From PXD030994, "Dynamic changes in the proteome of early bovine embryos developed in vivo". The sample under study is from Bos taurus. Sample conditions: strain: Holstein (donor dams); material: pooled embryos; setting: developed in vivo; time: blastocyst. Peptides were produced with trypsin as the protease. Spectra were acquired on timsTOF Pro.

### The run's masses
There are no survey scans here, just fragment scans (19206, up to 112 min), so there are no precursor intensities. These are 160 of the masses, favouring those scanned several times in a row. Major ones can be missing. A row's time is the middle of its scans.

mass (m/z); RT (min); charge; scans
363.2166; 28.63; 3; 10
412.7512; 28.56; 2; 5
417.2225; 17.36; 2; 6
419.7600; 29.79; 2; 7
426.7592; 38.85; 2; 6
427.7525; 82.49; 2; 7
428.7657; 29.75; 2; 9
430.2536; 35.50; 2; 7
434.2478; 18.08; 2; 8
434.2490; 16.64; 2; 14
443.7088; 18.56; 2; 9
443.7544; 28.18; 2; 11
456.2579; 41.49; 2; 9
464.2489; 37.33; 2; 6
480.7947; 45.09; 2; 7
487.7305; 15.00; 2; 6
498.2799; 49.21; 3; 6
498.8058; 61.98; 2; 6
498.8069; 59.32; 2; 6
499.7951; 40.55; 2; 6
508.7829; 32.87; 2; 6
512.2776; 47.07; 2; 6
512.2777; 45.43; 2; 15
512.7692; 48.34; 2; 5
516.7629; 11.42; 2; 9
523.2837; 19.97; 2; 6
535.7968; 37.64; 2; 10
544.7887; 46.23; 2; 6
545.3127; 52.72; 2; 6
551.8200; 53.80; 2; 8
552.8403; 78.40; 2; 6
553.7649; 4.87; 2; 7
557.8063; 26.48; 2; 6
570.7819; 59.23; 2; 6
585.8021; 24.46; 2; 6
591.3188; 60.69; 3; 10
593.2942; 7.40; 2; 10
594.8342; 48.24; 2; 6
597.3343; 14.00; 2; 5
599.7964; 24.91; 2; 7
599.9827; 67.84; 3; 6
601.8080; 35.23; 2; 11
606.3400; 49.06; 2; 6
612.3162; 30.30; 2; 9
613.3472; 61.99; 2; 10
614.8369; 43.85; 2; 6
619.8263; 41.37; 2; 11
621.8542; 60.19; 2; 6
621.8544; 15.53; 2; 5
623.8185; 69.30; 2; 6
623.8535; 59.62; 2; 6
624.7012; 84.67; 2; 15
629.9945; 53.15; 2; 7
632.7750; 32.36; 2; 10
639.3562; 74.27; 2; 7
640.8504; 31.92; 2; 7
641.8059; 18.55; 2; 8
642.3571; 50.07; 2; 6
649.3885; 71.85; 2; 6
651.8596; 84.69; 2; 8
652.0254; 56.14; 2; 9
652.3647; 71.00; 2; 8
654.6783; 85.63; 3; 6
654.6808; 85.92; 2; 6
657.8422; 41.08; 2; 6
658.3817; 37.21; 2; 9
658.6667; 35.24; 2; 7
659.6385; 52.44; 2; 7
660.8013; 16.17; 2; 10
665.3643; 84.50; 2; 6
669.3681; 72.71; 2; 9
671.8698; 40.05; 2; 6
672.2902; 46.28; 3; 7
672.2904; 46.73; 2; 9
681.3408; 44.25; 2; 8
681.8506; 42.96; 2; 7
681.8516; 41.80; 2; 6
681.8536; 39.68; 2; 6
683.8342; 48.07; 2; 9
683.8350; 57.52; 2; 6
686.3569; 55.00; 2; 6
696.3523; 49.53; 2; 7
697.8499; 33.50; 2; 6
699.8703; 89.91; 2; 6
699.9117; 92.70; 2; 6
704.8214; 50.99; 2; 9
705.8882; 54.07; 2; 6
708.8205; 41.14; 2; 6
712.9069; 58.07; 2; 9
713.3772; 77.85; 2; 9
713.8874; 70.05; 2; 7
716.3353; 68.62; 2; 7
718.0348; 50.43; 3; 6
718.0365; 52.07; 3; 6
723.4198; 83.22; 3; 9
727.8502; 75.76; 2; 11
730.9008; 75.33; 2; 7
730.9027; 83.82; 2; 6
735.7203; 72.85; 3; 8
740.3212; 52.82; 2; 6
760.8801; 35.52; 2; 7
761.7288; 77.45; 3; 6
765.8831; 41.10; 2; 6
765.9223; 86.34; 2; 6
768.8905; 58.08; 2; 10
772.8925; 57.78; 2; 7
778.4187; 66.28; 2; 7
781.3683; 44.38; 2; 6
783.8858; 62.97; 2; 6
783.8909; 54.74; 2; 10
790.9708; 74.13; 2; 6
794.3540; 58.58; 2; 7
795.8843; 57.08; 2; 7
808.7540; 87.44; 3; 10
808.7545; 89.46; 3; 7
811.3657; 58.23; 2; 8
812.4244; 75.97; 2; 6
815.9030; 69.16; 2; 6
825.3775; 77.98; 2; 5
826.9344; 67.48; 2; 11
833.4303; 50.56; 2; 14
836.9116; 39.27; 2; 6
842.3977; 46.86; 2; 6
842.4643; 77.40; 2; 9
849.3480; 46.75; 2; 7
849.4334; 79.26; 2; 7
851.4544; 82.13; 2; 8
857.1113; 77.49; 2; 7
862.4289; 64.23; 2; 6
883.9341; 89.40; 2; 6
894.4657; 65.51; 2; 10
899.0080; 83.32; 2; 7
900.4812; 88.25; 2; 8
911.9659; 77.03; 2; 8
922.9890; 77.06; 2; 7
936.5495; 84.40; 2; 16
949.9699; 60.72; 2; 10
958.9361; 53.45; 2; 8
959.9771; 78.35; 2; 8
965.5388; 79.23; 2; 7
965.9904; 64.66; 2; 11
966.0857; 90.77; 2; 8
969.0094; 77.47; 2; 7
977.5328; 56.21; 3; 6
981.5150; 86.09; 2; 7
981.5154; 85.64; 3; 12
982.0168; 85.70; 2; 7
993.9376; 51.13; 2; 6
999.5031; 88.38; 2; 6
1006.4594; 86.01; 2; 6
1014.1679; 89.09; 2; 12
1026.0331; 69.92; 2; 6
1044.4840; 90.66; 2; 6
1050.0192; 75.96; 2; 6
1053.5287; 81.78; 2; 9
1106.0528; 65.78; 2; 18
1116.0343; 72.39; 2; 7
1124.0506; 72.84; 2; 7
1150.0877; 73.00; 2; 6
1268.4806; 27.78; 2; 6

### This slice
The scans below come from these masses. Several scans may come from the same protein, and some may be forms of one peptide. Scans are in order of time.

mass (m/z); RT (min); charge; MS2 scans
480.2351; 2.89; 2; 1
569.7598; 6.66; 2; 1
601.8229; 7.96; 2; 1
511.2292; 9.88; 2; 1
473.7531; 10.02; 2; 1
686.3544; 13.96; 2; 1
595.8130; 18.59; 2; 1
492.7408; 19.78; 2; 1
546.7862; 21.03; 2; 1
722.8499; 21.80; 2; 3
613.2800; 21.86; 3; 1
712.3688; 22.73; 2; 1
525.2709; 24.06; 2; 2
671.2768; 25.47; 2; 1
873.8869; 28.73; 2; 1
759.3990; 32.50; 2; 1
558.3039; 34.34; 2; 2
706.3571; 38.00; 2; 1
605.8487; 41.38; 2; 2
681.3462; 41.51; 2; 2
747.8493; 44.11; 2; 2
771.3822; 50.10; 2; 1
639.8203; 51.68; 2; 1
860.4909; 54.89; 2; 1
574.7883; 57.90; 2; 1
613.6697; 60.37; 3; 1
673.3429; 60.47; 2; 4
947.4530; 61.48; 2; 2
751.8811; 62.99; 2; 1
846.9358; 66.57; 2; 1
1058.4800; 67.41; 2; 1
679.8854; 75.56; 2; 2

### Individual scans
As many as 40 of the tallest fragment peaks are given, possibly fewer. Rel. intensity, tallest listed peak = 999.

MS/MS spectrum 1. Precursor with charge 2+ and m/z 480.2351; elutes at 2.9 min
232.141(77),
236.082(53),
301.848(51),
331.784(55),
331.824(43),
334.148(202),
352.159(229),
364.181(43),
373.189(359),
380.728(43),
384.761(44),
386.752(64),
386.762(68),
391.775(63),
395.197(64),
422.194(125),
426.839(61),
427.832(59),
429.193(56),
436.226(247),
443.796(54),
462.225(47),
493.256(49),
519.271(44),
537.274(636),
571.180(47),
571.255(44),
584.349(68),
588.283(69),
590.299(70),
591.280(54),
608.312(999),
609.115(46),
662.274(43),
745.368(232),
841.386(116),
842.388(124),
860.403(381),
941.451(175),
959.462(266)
Proposed peptides:
1) VDHATGFGR, 99%
Marked peaks:
608.312 y6
537.274 y5
860.403 y8
373.189 y7(2+)
959.462 precursor
436.226 y4
745.368 y7
352.159 b3
334.148 b3-H2O
422.194 y8-NH3(2+)
842.388 y8-H2O
232.141 y2
590.299 y6-H2O
591.280 y6-NH3
519.271 y5-H2O
364.181 y7-H2O(2+)

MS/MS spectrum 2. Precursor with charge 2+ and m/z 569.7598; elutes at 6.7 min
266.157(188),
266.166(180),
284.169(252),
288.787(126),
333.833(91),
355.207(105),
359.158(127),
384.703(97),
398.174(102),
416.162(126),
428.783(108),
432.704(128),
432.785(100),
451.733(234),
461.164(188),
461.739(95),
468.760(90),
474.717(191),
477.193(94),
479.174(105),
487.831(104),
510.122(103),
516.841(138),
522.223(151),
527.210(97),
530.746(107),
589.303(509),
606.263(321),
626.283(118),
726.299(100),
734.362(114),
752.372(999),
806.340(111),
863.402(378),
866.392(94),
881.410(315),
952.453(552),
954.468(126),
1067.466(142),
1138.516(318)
Proposed peptides:
1) ADAEYYAAHK, 99%
Marked peaks:
752.372 y6
952.453 y8
589.303 y5
863.402 y7-H2O
1138.516 precursor
881.410 y7
284.169 y2
266.157 y2-H2O
1067.466 y9
432.704 y7-NH3(2+)
355.207 y3
479.174 int DAEY
527.210 int AEYY

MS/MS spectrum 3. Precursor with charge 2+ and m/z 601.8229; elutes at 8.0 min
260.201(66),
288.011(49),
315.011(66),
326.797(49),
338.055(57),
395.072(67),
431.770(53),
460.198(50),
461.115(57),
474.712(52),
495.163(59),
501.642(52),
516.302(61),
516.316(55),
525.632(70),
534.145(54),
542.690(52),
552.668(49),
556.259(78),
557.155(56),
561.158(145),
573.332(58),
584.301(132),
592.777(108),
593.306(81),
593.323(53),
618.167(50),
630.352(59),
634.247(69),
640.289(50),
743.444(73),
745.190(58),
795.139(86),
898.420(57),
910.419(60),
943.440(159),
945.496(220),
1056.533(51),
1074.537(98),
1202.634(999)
Proposed peptides:
1) KESDLNGAQIK, 99%
Marked peaks:
1202.634 precursor
945.496 y9
943.440 b9
1074.537 y10
593.306 precursor-NH3(2+)
556.259 b5-NH3
743.444 y7
260.201 y2
630.352 y6
516.316 y5
1056.533 b10
460.198 b4

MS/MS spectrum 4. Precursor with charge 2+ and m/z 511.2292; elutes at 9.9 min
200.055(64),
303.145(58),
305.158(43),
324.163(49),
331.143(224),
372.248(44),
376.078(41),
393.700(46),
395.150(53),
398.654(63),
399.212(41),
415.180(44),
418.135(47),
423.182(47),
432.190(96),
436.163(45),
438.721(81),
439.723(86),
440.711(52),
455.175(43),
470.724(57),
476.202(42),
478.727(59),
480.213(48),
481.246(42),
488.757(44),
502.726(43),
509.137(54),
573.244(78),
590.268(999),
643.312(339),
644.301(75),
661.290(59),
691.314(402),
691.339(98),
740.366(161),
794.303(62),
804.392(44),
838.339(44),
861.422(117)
Proposed peptides:
1) C(cam)GLTPASC(cam)R, 99%
Marked peaks:
590.268 y5
691.314 y6
331.143 b3
861.422 y8
432.190 b4
573.244 y5-NH3
303.145 a3
393.700 y7-H2O(2+)
804.392 y7

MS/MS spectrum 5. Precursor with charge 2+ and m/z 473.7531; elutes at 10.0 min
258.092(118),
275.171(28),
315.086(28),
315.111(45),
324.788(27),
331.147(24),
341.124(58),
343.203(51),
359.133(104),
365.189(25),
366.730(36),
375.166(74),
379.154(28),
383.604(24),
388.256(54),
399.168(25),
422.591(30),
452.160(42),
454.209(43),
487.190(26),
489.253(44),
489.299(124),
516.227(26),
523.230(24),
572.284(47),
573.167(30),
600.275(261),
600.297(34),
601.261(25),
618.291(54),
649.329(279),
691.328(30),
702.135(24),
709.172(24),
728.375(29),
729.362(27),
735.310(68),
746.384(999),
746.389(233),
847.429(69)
Proposed peptides:
1) VTPC(cam)TLQK, 99%
Marked peaks:
649.329 y5
600.275 int PC(cam)TLQ
746.389 y6
489.299 y4
375.166 int C(cam)TL
847.429 y7
388.256 y3
728.375 y6-H2O
275.171 y2
729.362 y6-NH3
365.189 y6-NH3(2+)

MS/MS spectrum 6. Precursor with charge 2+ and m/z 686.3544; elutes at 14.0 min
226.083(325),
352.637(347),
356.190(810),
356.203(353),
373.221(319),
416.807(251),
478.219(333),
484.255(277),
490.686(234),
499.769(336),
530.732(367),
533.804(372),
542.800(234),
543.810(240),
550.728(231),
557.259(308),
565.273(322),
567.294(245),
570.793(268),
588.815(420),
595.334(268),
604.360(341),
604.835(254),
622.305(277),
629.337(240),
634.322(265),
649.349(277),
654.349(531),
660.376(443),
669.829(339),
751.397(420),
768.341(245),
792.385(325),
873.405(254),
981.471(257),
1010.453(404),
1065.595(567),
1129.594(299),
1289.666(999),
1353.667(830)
Proposed peptides:
1) NQLQHM(ox)SVASIK, 99%
Marked peaks:
356.190 b3
1065.595 y10-CH4SO
654.349 precursor-CH4SO(2+)
751.397 y7
604.360 y6
226.083 b2-NH3
1129.594 y10
768.341 b6
629.337 y11(2+)

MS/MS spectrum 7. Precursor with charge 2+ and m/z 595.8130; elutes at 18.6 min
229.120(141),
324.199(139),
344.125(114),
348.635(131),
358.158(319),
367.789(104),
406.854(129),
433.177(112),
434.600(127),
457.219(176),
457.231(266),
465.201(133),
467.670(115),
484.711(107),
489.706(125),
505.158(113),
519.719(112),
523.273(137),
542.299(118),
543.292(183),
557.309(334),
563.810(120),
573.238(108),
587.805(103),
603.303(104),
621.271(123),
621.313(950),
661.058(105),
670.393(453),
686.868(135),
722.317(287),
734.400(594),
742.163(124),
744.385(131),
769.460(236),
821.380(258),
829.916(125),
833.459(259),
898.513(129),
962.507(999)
Proposed peptides:
1) DIEVIM(ox)GGGRK, 90%
Marked peaks:
962.507 y9
621.313 y6
734.400 y7
358.158 b3
457.231 b4
833.459 y8
229.120 b2
898.513 y9-CH4SO
563.810 precursor-CH4SO(2+)

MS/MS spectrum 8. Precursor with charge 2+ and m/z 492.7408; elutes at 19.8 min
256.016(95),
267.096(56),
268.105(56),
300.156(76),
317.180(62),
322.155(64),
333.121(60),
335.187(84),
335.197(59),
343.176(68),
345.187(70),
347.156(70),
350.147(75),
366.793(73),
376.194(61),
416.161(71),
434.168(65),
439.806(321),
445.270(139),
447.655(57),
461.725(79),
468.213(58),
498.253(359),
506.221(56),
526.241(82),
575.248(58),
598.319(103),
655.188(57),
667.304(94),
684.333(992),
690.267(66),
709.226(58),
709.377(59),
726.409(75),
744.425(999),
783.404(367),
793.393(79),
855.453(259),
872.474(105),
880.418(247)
Proposed peptides:
1) NSVWYTSK, 99%
Marked peaks:
684.333 y5
783.404 y6
498.253 y4
667.304 y5-NH3
317.180 y3-H2O
335.197 y3

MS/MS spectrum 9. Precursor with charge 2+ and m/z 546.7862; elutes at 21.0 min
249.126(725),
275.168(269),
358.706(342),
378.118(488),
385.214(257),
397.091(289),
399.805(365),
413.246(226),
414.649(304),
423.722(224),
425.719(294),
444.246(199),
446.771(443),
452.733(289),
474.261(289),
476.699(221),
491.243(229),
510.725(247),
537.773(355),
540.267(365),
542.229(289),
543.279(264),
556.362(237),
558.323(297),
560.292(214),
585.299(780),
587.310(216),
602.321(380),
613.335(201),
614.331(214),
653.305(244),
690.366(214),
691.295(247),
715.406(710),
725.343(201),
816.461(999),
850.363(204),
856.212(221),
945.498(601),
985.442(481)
Proposed peptides:
1) FETLQAQAGK, 99%
Marked peaks:
816.461 y8
585.299 y6-NH3
249.126 a2
715.406 y7
945.498 y9
602.321 y6
537.773 precursor-H2O(2+)
474.261 y5
275.168 y3
385.214 y4-H2O
491.243 b4

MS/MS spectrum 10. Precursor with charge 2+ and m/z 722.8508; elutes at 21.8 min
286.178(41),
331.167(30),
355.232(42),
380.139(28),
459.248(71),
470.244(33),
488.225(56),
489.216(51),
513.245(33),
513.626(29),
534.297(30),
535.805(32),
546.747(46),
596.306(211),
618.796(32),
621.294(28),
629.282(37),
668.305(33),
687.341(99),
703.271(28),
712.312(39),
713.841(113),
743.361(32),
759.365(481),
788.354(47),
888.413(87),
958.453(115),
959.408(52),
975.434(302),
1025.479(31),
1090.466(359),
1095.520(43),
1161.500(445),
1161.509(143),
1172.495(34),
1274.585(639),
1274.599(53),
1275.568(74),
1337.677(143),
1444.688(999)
Proposed peptides:
1) AVIADSEYHHFR, 99%
Marked peaks:
1444.688 precursor
1274.585 y10
759.365 y5
1090.466 y8
975.434 y7
596.306 y4
1161.509 y9
713.841 precursor-H2O(2+)
687.341 y11(2+)
888.413 y6
459.248 y3
488.225 y7(2+)
355.232 b4
629.282 y10-NH3(2+)

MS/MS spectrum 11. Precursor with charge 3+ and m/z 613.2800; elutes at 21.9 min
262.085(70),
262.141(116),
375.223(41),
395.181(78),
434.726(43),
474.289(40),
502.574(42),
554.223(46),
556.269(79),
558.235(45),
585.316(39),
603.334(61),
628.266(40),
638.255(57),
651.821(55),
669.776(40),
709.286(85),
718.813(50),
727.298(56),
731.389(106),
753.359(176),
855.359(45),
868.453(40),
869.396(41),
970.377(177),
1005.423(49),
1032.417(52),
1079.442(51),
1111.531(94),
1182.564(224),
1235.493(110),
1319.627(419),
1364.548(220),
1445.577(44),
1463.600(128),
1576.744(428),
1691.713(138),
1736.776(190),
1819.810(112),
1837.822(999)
Proposed peptides:
1) TC(cam)AWHAGADHQEVLDK, 99%
Marked peaks:
1837.822 precursor
1576.744 y14
1319.627 y12
1182.564 y11
1364.548 b12
1736.776 y15
970.377 b9
753.359 y13(2+)
1691.713 b15
1463.600 b13
262.141 y2
1235.493 b11
731.389 y6
1111.531 y10
709.286 b6-H2O
556.269 y10(2+)
395.181 int AWH
262.085 b2
603.334 y5
638.255 b5-H2O
727.298 b6
554.223 b10(2+)
855.359 b8
1445.577 b13-H2O
434.726 y7(2+)
502.574 y13(3+)
375.223 y3
474.289 y4
868.453 y7
585.316 y5-H2O

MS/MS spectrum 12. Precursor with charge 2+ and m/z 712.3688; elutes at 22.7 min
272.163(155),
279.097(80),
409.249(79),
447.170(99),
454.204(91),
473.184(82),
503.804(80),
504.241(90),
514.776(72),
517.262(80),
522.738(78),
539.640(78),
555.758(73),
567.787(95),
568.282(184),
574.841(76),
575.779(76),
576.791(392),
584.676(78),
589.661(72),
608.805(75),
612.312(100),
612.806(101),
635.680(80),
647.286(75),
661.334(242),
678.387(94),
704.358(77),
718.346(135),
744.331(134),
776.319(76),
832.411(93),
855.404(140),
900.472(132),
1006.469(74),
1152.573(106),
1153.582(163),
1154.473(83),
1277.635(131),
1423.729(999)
Proposed peptides:
1) SLAPSIHGHDYVK, 99%
Marked peaks:
1423.729 precursor
576.791 y10(2+)
661.334 y5
568.282 y10-NH3(2+)
272.163 b3
855.404 y7
718.346 y6
900.472 b9
1277.635 b12
1152.573 y10
612.312 y11(2+)
567.787 y10-H2O(2+)
409.249 y3

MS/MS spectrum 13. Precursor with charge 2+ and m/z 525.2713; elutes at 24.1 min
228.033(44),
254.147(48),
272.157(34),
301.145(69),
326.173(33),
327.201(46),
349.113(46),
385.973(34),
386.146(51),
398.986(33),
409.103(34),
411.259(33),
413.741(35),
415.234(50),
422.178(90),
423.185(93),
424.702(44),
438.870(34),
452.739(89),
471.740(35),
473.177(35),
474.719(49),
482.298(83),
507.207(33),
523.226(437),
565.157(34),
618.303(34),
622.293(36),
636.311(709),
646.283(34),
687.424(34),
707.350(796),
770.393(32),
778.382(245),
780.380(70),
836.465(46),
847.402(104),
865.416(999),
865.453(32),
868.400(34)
Proposed peptides:
1) ALSAALTC(cam)SR, 99%
Marked peaks:
865.416 y8
707.350 y6
636.311 y5
523.226 y4
778.382 y7
847.402 y8-H2O
422.178 y3
254.147 b3-H2O
349.113 int TC(cam)S
424.702 y8-NH3(2+)
272.157 b3
618.303 y5-H2O
770.393 b8-H2O

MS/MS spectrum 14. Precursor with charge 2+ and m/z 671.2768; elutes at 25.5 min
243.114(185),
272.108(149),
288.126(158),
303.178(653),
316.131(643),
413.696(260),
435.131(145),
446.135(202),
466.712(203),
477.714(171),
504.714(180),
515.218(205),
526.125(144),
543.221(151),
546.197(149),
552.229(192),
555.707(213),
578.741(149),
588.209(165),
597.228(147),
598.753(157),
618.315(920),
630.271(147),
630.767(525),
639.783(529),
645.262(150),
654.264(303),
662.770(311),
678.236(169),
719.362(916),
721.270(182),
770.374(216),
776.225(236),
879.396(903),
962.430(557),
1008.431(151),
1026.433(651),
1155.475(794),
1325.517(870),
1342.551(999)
Proposed peptides:
1) WEM(ox)C(cam)TSIDQR, 99%
Marked peaks:
618.315 y5
719.362 y6
879.396 y7
1155.475 y9
303.178 y2
1026.433 y8
316.131 b2
962.430 y8-CH4SO
662.770 precursor-NH3(2+)
504.714 y8-H2O(2+)
1008.431 y8-H2O

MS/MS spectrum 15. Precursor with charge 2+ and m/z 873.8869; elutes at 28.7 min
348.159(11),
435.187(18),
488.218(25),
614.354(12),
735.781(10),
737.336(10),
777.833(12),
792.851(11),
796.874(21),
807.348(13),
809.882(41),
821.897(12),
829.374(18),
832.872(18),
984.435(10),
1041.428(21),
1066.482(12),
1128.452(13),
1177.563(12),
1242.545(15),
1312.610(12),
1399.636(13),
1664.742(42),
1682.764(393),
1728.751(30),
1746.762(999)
Proposed peptides:
1) M(ox)SLSALSEM(diox)ARDEMK, 20%
2) M(ox)SLSALSEMARDEM(diox)K, 15%
3) another sequence or form, 65%
The peaks do not settle the modification site.
Marked peaks (first sequence):
1746.762 precursor
488.218 b5-H2O
1041.428 y8
435.187 b4
1128.452 y9
1399.636 y12
1312.610 y11
348.159 b3

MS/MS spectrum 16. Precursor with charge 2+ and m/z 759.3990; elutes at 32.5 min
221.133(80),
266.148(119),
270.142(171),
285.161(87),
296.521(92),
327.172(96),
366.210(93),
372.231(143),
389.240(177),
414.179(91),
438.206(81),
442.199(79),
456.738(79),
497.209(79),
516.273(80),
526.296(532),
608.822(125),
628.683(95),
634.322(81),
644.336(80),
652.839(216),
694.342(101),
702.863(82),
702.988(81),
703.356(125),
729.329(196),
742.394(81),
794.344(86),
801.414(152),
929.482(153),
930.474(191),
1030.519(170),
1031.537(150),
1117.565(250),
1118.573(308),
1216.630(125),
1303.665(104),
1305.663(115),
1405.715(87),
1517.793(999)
Proposed peptides:
1) LTSVSTQQFHEIK, 99%
Marked peaks:
1517.793 precursor
526.296 y4
1118.573 y9 M+1
1117.565 y9
389.240 y3
1030.519 y8
929.482 y7
801.414 y6
608.822 y10(2+)
1216.630 y10
1303.665 y11
694.342 y12-NH3(2+)
414.179 int FHE
702.863 y12(2+)
456.738 y7-NH3(2+)

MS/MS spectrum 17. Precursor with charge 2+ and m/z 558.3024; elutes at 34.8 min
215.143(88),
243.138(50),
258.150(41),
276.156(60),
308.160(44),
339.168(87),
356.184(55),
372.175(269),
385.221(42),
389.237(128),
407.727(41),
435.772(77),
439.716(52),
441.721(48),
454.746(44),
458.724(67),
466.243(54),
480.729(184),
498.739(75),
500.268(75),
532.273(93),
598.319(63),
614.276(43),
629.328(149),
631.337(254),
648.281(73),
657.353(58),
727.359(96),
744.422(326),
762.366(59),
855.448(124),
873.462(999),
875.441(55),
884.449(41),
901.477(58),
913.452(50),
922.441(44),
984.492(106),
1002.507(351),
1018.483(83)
Proposed peptides:
1) LEELNQLEK, 99%
Marked peaks:
873.462 y7
1002.507 y8
744.422 y6
372.175 b3
631.337 y5
389.237 y3
855.448 y7-H2O
984.492 y8-H2O
727.359 b6
500.268 y4-NH3
276.156 y2

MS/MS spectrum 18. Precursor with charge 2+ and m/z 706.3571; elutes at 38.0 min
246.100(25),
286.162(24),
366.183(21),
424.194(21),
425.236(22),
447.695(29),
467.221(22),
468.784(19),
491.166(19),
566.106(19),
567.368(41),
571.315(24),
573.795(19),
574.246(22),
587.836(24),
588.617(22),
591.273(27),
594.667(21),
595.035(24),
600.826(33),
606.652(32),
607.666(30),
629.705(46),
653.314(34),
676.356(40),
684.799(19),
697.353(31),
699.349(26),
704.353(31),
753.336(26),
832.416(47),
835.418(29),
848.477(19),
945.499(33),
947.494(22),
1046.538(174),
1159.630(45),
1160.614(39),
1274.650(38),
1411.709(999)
Proposed peptides:
1) HDITLQLSEAER, 99%
Marked peaks:
1411.709 precursor
1046.538 y9
832.416 y7
1159.630 y10
1274.650 y11
945.499 y8
697.353 precursor-H2O(2+)
704.353 y6
591.273 y5
571.315 y10-H2O(2+)
467.221 b4
574.246 y5-NH3
366.183 b3

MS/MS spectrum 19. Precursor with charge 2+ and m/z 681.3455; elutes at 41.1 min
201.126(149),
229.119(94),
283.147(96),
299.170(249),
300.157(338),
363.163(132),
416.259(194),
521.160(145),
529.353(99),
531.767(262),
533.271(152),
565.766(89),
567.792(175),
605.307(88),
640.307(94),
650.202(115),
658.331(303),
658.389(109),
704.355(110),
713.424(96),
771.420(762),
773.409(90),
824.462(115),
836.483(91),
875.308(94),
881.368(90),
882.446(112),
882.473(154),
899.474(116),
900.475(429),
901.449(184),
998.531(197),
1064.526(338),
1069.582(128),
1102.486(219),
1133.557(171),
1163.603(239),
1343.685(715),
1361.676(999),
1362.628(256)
Proposed peptides:
1) DIAYQLM(ox)HNIK, 99%
Marked peaks:
1361.676 precursor
771.420 y6
300.157 b3
658.331 y5
531.767 y8(2+)
1102.486 b9
998.531 y8-CH4SO
1133.557 y9
201.126 a2
363.163 int AYQ
899.474 y7
882.446 y7-NH3
704.355 b6
229.119 b2
Likely also present: QAVYENELVAAR [z=2] - b3 299.170, y4 416.259, y6 658.389, y9 1064.526, y10 1163.603

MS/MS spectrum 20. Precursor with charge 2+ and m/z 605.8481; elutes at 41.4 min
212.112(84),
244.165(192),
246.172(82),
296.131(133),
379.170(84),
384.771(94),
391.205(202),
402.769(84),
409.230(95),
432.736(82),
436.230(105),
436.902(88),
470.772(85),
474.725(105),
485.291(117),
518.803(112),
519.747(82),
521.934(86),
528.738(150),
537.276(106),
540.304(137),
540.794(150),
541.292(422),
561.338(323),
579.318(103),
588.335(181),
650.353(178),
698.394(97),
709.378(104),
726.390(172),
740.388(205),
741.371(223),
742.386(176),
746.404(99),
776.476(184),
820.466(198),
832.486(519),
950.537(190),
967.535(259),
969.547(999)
Proposed peptides:
1) LQHGTILGFPK, 99%
Marked peaks:
969.547 y9
832.486 y8
561.338 y5
967.535 b9
820.466 b8
244.165 y2
650.353 b6
540.794 y10-NH3(2+)
540.304 y10-H2O(2+)
537.276 b5
436.230 b4

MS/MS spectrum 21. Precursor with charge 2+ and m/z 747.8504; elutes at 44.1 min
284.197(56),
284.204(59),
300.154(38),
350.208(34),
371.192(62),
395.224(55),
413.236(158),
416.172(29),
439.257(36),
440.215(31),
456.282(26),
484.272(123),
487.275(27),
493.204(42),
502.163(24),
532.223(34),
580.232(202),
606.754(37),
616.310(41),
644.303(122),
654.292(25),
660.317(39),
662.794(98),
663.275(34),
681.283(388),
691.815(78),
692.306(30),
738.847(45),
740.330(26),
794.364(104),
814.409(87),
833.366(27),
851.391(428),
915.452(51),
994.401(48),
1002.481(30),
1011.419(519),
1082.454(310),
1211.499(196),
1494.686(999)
Proposed peptides:
1) LGLEAC(cam)GLTSEGC(cam)K, 99%
Marked peaks:
1494.686 precursor
1011.419 y9
851.391 y8
681.283 y6
1082.454 y10
580.232 y5
1211.499 y11
413.236 b4
484.272 b5
644.303 b6
794.364 y7
662.794 y12(2+)
814.409 b8
371.192 int GLEA
284.197 b3
395.224 b4-H2O
915.452 b9
994.401 y9-NH3
738.847 precursor-H2O(2+)
493.204 y4
616.310 a6
300.154 int GLE
663.275 y6-H2O
1002.481 b10
833.366 y8-H2O
456.282 a5

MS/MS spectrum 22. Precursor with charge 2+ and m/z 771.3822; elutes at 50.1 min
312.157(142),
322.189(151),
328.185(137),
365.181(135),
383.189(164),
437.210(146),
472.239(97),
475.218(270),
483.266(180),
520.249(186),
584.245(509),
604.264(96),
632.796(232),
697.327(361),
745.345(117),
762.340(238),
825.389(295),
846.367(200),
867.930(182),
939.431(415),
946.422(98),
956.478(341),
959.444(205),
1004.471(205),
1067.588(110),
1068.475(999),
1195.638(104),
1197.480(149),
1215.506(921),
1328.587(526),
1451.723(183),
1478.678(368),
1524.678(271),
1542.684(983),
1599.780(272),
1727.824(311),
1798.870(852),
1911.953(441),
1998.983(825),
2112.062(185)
Proposed peptides: not identified
A peptide near this m/z would explain some peaks: VDIM(ox)ENQIM(ox)DFR [z=2] - y2 322.189, b3 328.185, y4 584.245, b5 604.264, y6 825.389, b7 846.367, y7 939.431, b8 959.444, y8 1068.475, y9 1215.506

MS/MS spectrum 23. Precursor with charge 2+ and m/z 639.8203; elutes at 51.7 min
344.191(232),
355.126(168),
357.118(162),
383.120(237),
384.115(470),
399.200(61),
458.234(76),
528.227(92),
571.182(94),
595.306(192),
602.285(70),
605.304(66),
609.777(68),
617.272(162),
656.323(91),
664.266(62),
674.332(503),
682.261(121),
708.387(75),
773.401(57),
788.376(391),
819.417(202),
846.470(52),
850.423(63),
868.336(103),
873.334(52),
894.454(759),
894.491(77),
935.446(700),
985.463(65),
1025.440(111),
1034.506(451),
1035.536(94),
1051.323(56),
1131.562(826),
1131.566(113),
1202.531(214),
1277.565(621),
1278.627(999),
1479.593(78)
Proposed peptides:
1) FPVFNPATEEK, 99%
Marked peaks:
1278.627 precursor
935.446 y8
674.332 y6
1034.506 y9
788.376 y7
344.191 b3
1131.566 y10
528.227 int PATEE
656.323 y6-H2O
605.304 b5
985.463 b9-H2O
773.401 b7

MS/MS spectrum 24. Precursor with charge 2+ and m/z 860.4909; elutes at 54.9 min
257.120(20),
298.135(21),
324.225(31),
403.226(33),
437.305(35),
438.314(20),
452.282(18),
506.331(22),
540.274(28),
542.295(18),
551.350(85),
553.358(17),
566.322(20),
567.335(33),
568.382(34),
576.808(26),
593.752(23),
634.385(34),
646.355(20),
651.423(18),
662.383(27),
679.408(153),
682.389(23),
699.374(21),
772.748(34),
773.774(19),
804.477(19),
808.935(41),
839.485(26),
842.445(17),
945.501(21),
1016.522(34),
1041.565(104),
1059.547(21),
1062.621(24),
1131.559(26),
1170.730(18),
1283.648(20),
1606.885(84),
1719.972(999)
Proposed peptides:
1) LPILNQPTNQVVANAK, 90%
Marked peaks:
679.408 b6
1041.565 y10
551.350 b5
1606.885 y15
437.305 b4
403.226 y4
324.225 b3
540.274 int PTNQV
662.383 b6-NH3
576.808 y11-NH3(2+)
1283.648 y12
257.120 int ANA
566.322 int PILNQ

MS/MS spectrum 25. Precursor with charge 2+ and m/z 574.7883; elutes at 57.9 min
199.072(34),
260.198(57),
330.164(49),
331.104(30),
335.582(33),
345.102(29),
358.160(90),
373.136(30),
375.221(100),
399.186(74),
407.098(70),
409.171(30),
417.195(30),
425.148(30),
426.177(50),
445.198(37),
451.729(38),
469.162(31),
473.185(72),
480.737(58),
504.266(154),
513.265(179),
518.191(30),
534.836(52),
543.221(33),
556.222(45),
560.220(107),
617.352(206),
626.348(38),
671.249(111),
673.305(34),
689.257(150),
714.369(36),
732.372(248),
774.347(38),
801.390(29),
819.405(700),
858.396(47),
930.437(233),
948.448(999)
Proposed peptides:
1) SLESDLEDLK, 99%
Marked peaks:
948.448 y8
819.405 y7
732.372 y6
930.437 y8-H2O
617.352 y5
504.266 y4
375.221 y3
358.160 int DLE
399.186 b4-H2O
473.185 int DLED
260.198 y2
330.164 b3
774.347 b7
714.369 y6-H2O
417.195 b4
801.390 y7-H2O

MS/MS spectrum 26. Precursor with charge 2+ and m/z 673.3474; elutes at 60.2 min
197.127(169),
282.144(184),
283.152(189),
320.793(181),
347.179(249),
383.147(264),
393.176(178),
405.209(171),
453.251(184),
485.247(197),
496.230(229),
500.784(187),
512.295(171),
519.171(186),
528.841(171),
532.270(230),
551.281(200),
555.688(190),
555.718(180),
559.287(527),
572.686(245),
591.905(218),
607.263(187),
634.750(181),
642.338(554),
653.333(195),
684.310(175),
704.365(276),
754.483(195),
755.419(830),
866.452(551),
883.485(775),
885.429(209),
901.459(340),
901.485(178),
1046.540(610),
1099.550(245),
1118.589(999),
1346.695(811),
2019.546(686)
Against scan 19, the neutral mass is about 16.00 Da lighter. The peaks in common include that scan's b6. Moved by the same mass: scan 19's y5 to 642.338, y6 to 755.419, y7 to 883.485.
Proposed peptides:
1) DIAYQLMHNIK, 99%
Marked peaks:
755.419 y6
883.485 y7
1046.540 y8
642.338 y5
866.452 y7-NH3
559.287 y9(2+)
704.365 b6
383.147 int MHN
496.230 int LMHN
282.144 b3-H2O
405.209 int YQL

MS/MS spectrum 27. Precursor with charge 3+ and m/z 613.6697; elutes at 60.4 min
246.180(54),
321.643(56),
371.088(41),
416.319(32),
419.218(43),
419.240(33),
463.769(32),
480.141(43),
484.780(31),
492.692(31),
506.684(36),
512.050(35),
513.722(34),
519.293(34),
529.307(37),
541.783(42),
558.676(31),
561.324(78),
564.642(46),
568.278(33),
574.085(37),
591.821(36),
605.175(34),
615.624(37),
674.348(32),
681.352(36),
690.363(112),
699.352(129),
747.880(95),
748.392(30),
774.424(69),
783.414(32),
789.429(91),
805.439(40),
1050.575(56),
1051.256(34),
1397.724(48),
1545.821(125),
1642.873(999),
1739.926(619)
Proposed peptides:
1) VPPPRDLQFVEVTDVK, 90%
Marked peaks:
1642.873 y14
1739.926 y15
1545.821 y13
690.363 y6
789.429 y7
561.324 y5
1050.575 b9
246.180 y2

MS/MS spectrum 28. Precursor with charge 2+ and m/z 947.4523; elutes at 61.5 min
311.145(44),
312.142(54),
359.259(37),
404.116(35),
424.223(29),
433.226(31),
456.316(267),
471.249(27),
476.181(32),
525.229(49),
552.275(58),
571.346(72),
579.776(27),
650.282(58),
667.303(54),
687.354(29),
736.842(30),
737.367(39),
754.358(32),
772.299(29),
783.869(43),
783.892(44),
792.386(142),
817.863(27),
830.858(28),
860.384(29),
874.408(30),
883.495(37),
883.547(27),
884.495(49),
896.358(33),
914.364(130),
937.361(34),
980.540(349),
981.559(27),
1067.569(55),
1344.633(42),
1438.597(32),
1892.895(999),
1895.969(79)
Proposed peptides:
1) FYLQDC(cam)SPPQSDPVLK, 99%
Marked peaks:
980.540 y9
456.316 y4
792.386 y14(2+)
914.364 b7
571.346 y5
552.275 b4
650.282 b5-NH3
1067.569 y10
667.303 b5
525.229 int PPQSD
311.145 b2
783.869 y14-NH3(2+)
883.495 y8
359.259 y3
896.358 b7-H2O
1438.597 b12
424.223 b3

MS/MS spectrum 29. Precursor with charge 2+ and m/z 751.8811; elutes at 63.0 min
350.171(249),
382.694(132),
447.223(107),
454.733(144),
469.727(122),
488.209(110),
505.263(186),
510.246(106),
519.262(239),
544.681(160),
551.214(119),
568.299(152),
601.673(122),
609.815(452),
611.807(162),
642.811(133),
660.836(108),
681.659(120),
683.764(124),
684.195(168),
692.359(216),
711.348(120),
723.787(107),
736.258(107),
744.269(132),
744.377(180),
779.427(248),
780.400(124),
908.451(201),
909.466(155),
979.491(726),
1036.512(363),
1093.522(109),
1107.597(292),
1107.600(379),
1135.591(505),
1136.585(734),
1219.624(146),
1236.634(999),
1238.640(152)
Proposed peptides:
1) VFRVYNEAGVTFT, 99%
Marked peaks:
1236.634 b11
979.491 b8
1135.591 b10
609.815 b11-H2O(2+)
1036.512 b9
1107.597 a10
350.171 y3-H2O
779.427 b6
692.359 b12(2+)
908.451 b7
568.299 b10(2+)
1238.640 y11-H2O
1219.624 b11-NH3
454.733 b7(2+)
510.246 b9-NH3(2+)

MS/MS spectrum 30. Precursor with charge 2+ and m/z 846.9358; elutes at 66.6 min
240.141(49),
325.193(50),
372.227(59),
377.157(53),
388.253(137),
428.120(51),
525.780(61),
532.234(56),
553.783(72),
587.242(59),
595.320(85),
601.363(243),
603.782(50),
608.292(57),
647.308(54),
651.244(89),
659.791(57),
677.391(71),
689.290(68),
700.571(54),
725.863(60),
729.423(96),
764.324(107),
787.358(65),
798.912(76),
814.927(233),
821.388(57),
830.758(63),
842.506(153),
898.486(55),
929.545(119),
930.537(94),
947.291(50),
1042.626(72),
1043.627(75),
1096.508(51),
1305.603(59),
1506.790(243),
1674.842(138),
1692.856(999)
Proposed peptides:
1) GELGM(ox)M(ox)LSLQNVIQK, 99%
Marked peaks:
1692.856 precursor
1506.790 y13
601.363 y5
814.927 precursor-CH4SO(2+)
842.506 y7
388.253 y3
929.545 y8
764.324 b7
729.423 y6
651.244 b6
1043.627 y9 M+1
1042.626 y9
787.358 b8-CH4SO
587.242 b6-CH4SO
1305.603 b12

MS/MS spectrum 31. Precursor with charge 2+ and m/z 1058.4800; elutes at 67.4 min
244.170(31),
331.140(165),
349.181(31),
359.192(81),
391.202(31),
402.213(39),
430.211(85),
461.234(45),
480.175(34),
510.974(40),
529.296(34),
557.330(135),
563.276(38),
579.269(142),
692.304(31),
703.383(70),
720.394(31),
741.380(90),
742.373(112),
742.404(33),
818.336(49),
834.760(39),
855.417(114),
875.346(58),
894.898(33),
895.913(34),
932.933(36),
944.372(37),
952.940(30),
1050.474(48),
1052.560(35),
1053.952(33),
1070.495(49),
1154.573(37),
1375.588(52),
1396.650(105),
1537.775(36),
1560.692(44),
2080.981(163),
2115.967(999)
Proposed peptides:
1) C(cam)VAVGESDGSIWNPDGIDPK, 99%
Marked peaks:
2115.967 precursor
331.140 b3
855.417 y8
1396.650 y13-NH3
741.380 y7
430.211 b4
359.192 y3
875.346 b9
1375.588 b13
818.336 b8
402.213 a4
944.372 b10-H2O
1154.573 y10
529.296 y5
244.170 y2

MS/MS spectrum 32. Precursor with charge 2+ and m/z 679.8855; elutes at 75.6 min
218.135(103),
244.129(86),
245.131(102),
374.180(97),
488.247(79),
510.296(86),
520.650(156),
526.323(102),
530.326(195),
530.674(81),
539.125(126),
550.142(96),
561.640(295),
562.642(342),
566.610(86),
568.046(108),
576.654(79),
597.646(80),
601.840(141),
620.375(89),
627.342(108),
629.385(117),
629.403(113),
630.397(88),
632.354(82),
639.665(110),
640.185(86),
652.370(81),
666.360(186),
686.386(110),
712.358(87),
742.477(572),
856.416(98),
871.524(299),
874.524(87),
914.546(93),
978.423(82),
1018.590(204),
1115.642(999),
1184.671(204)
Proposed peptides:
1) VGSPFELVVIGNK, 99%
Marked peaks:
1115.642 y10
742.477 y7
871.524 y8
1018.590 y9
1184.671 y11-H2O
530.326 y5
601.840 y11(2+)
629.403 y6
712.358 b7-H2O
244.129 b3
488.247 b5

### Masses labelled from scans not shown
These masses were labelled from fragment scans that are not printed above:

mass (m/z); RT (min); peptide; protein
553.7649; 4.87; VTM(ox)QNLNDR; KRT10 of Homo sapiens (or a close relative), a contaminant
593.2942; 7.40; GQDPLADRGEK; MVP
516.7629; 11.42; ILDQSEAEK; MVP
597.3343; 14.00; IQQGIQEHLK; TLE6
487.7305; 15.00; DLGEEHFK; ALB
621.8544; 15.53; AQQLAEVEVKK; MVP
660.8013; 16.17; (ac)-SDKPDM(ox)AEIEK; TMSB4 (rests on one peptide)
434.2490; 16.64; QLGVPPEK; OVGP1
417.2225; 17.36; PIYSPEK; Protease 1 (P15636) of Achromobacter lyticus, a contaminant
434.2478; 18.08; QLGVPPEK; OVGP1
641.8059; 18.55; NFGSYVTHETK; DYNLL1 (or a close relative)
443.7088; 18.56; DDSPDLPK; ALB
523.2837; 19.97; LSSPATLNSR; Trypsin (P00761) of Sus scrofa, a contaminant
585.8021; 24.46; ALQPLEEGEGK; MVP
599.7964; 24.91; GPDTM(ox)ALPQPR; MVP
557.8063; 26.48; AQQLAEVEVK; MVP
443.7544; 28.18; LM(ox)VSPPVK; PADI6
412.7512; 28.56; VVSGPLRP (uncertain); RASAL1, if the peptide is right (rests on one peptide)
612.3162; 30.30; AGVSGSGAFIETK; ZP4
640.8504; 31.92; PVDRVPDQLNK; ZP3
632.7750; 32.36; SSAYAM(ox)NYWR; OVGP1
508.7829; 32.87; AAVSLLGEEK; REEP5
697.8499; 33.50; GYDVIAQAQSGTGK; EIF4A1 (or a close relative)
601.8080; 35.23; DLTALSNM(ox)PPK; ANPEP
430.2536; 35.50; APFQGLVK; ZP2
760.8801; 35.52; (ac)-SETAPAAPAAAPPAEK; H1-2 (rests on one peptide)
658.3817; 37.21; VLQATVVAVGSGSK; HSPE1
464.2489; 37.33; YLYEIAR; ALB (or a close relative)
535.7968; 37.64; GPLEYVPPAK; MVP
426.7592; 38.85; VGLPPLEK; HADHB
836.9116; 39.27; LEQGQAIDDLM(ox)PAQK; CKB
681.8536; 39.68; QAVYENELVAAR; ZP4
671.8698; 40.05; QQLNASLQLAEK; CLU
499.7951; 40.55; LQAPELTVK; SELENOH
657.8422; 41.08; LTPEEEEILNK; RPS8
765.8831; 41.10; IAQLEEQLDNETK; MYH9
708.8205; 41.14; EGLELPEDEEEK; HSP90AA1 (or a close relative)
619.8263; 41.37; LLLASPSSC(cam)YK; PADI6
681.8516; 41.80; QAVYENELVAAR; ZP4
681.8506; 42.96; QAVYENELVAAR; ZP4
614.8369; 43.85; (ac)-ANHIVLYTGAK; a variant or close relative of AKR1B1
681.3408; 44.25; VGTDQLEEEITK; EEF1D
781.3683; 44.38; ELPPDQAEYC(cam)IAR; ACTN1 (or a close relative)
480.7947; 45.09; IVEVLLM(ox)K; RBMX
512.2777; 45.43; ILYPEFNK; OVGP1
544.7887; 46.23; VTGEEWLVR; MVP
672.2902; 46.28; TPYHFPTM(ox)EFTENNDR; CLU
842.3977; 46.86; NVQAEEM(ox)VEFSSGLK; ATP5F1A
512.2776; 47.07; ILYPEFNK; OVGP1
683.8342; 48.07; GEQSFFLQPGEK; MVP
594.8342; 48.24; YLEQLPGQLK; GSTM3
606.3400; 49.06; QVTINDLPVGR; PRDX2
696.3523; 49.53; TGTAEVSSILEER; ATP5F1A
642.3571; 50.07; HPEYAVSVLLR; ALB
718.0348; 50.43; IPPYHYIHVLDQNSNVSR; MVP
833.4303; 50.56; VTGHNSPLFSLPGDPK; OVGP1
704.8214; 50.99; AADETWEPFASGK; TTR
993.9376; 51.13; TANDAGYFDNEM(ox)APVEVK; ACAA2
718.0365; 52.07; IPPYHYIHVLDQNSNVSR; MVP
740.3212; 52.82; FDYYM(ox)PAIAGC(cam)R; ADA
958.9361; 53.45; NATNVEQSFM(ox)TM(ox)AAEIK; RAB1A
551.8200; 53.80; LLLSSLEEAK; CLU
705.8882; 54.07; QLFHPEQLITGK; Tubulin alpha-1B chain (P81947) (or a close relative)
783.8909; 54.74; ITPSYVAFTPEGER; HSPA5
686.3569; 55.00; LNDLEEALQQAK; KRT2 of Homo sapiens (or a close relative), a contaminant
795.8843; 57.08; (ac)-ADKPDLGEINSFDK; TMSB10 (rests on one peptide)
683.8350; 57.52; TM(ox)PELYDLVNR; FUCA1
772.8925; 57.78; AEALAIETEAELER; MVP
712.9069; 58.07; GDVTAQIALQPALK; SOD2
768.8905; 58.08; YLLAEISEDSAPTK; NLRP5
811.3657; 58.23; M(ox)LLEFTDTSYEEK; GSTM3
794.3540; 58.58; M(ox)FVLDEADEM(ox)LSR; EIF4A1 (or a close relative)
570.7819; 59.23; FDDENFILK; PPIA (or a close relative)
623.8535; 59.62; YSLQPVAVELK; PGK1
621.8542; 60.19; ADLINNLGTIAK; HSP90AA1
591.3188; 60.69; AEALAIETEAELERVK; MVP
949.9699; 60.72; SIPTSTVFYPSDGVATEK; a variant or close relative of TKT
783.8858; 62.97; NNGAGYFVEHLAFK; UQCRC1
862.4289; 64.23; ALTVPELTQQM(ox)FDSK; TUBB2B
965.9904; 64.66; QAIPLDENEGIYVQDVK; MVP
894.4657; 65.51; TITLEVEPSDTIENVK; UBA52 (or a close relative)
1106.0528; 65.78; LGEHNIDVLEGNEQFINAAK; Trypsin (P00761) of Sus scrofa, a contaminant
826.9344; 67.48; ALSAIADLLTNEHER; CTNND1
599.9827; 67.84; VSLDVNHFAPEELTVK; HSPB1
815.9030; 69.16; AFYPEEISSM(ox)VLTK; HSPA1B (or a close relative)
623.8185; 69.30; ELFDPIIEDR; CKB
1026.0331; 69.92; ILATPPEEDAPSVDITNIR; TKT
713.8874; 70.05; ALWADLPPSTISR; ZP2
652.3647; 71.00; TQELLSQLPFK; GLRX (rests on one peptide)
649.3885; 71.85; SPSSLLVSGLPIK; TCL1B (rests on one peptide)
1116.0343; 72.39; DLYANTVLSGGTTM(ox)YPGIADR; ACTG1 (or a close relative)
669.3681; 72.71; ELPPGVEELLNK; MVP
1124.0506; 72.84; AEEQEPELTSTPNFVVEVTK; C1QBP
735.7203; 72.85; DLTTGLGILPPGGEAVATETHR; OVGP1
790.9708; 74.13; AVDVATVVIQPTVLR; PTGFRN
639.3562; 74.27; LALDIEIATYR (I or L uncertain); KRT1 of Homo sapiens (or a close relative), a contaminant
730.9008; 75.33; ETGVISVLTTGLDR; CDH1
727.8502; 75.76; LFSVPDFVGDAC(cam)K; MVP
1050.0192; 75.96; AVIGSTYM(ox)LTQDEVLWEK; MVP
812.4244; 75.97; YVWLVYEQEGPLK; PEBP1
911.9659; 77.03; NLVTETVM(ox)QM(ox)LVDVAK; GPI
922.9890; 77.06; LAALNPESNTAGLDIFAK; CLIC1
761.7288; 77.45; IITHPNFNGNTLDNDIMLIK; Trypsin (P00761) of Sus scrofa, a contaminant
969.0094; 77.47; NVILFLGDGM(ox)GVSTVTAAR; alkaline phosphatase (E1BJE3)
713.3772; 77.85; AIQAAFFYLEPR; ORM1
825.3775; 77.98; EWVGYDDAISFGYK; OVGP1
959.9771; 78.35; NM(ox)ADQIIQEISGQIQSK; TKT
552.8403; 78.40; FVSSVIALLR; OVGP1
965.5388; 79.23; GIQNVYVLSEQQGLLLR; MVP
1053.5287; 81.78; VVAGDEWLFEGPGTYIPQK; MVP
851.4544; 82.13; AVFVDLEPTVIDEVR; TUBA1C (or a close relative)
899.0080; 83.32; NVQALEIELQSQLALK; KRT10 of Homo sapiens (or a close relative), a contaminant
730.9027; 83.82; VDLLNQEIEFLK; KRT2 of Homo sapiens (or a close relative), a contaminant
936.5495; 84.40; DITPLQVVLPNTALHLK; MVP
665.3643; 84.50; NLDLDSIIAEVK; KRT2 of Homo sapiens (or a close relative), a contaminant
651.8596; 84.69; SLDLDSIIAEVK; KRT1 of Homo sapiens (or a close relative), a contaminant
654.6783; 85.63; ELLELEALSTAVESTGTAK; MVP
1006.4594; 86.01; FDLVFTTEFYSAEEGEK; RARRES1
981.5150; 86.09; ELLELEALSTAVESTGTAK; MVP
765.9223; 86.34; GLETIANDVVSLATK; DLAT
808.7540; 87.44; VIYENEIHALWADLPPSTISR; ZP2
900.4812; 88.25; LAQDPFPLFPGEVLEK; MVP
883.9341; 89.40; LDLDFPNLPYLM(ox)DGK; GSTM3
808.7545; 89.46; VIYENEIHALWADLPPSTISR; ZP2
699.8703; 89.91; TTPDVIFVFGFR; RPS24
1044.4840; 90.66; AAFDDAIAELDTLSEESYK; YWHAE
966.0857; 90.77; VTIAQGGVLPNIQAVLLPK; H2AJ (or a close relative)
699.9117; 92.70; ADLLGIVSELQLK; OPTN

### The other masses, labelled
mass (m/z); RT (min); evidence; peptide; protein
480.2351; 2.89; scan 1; VDHATGFGR; GLOD4
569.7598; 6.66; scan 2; ADAEYYAAHK; ERLIN1
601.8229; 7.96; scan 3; KESDLNGAQIK; LMNB1
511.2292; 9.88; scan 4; C(cam)GLTPASC(cam)R; NLRP5
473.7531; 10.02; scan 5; VTPC(cam)TLQK; NLRP5
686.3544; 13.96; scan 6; NQLQHM(ox)SVASIK; RPA2
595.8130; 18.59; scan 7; DIEVIM(ox)GGGRK; ALPL
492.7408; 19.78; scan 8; NSVWYTSK; FUCA1
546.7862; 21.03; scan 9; FETLQAQAGK; KRT7 (or a close relative)
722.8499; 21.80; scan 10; AVIADSEYHHFR; LGALS7
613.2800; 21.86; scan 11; TC(cam)AWHAGADHQEVLDK; NLRP5
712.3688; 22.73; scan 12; SLAPSIHGHDYVK; MCM3
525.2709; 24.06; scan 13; ALSAALTC(cam)SR; NLRP5
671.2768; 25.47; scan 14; WEM(ox)C(cam)TSIDQR; FUCA1
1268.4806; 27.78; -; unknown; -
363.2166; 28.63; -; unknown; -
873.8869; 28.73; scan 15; M(ox)SLSALSEM(diox)ARDEMK (only a guess); NLRP5, if the peptide is right
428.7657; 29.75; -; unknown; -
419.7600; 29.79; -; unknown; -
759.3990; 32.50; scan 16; LTSVSTQQFHEIK; KIF20A
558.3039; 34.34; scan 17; LEELNQLEK; UTS2B
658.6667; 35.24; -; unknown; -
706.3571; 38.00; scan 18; HDITLQLSEAER; Leucine zipper protein 1 (A0AAA9S794)
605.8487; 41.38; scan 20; LQHGTILGFPK; GLUD1
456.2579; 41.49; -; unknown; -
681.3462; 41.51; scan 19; DIAYQLM(ox)HNIK; ALPL
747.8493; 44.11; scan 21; LGLEAC(cam)GLTSEGC(cam)K; NLRP5
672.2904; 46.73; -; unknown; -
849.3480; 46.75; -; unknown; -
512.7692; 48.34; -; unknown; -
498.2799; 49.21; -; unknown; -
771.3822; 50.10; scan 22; unknown; -
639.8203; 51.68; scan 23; FPVFNPATEEK; ALDH1A1
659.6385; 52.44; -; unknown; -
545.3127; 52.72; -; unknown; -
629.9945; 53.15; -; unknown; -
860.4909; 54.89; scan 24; LPILNQPTNQVVANAK; PLIN2
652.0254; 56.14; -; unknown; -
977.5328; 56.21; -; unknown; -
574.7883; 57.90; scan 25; SLESDLEDLK; LMNB1
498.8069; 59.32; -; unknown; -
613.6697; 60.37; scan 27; VPPPRDLQFVEVTDVK; FN1
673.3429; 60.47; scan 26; DIAYQLMHNIK; ALPL
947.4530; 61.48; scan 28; FYLQDC(cam)SPPQSDPVLK; GLOD4
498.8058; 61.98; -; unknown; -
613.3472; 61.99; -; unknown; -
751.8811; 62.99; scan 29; VFRVYNEAGVTFT; GLUD1
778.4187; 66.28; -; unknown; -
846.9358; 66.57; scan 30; GELGM(ox)M(ox)LSLQNVIQK; ARMC1
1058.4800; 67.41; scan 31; C(cam)VAVGESDGSIWNPDGIDPK; a variant or close relative of GLUD1
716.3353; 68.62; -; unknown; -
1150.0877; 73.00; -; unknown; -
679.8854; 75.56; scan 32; VGSPFELVVIGNK; CD109
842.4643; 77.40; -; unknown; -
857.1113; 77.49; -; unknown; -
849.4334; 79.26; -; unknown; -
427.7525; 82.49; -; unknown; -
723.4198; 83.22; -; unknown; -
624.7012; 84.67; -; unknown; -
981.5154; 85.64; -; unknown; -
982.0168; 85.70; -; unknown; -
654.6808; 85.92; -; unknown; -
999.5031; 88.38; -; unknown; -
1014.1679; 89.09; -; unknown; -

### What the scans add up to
- Scans 1 and 28: 2 peptides of Glyoxalase domain-containing protein 4 (GLOD4, A0AAA9TK47). These scans cover residues 125-140 and 193-201 of its 307 residues.
- Scans 3 and 25: 2 peptides of Lamin-B1 (LMNB1, A0AAA9TNY2). These scans cover residues 124-134 and 158-167 of its 607 residues.
- Scans 4, 5, 11, 13 and 21: 5 peptides of NACHT, LRR and PYD domains-containing protein 5 (NLRP5, Q647I9). These scans cover residues 353-368, 775-783, 819-826 and 997-1020 of its 1098 residues. Scan 15 may belong here too.
- Scans 7, 19 and 26: 2 peptides of Alkaline phosphatase, tissue-nonspecific isozyme (ALPL, P09487). These scans cover residues 203-224 of its 524 residues.
- Scans 8 and 14: 2 peptides of Tissue alpha-L-fucosidase (FUCA1, Q2KIM0). These scans cover residues 296-305 and 385-392 of its 468 residues.
- Scans 20, 29 and 31: 3 peptides of Glutamate dehydrogenase 1, mitochondrial (GLUD1, P00366) or of its close relatives.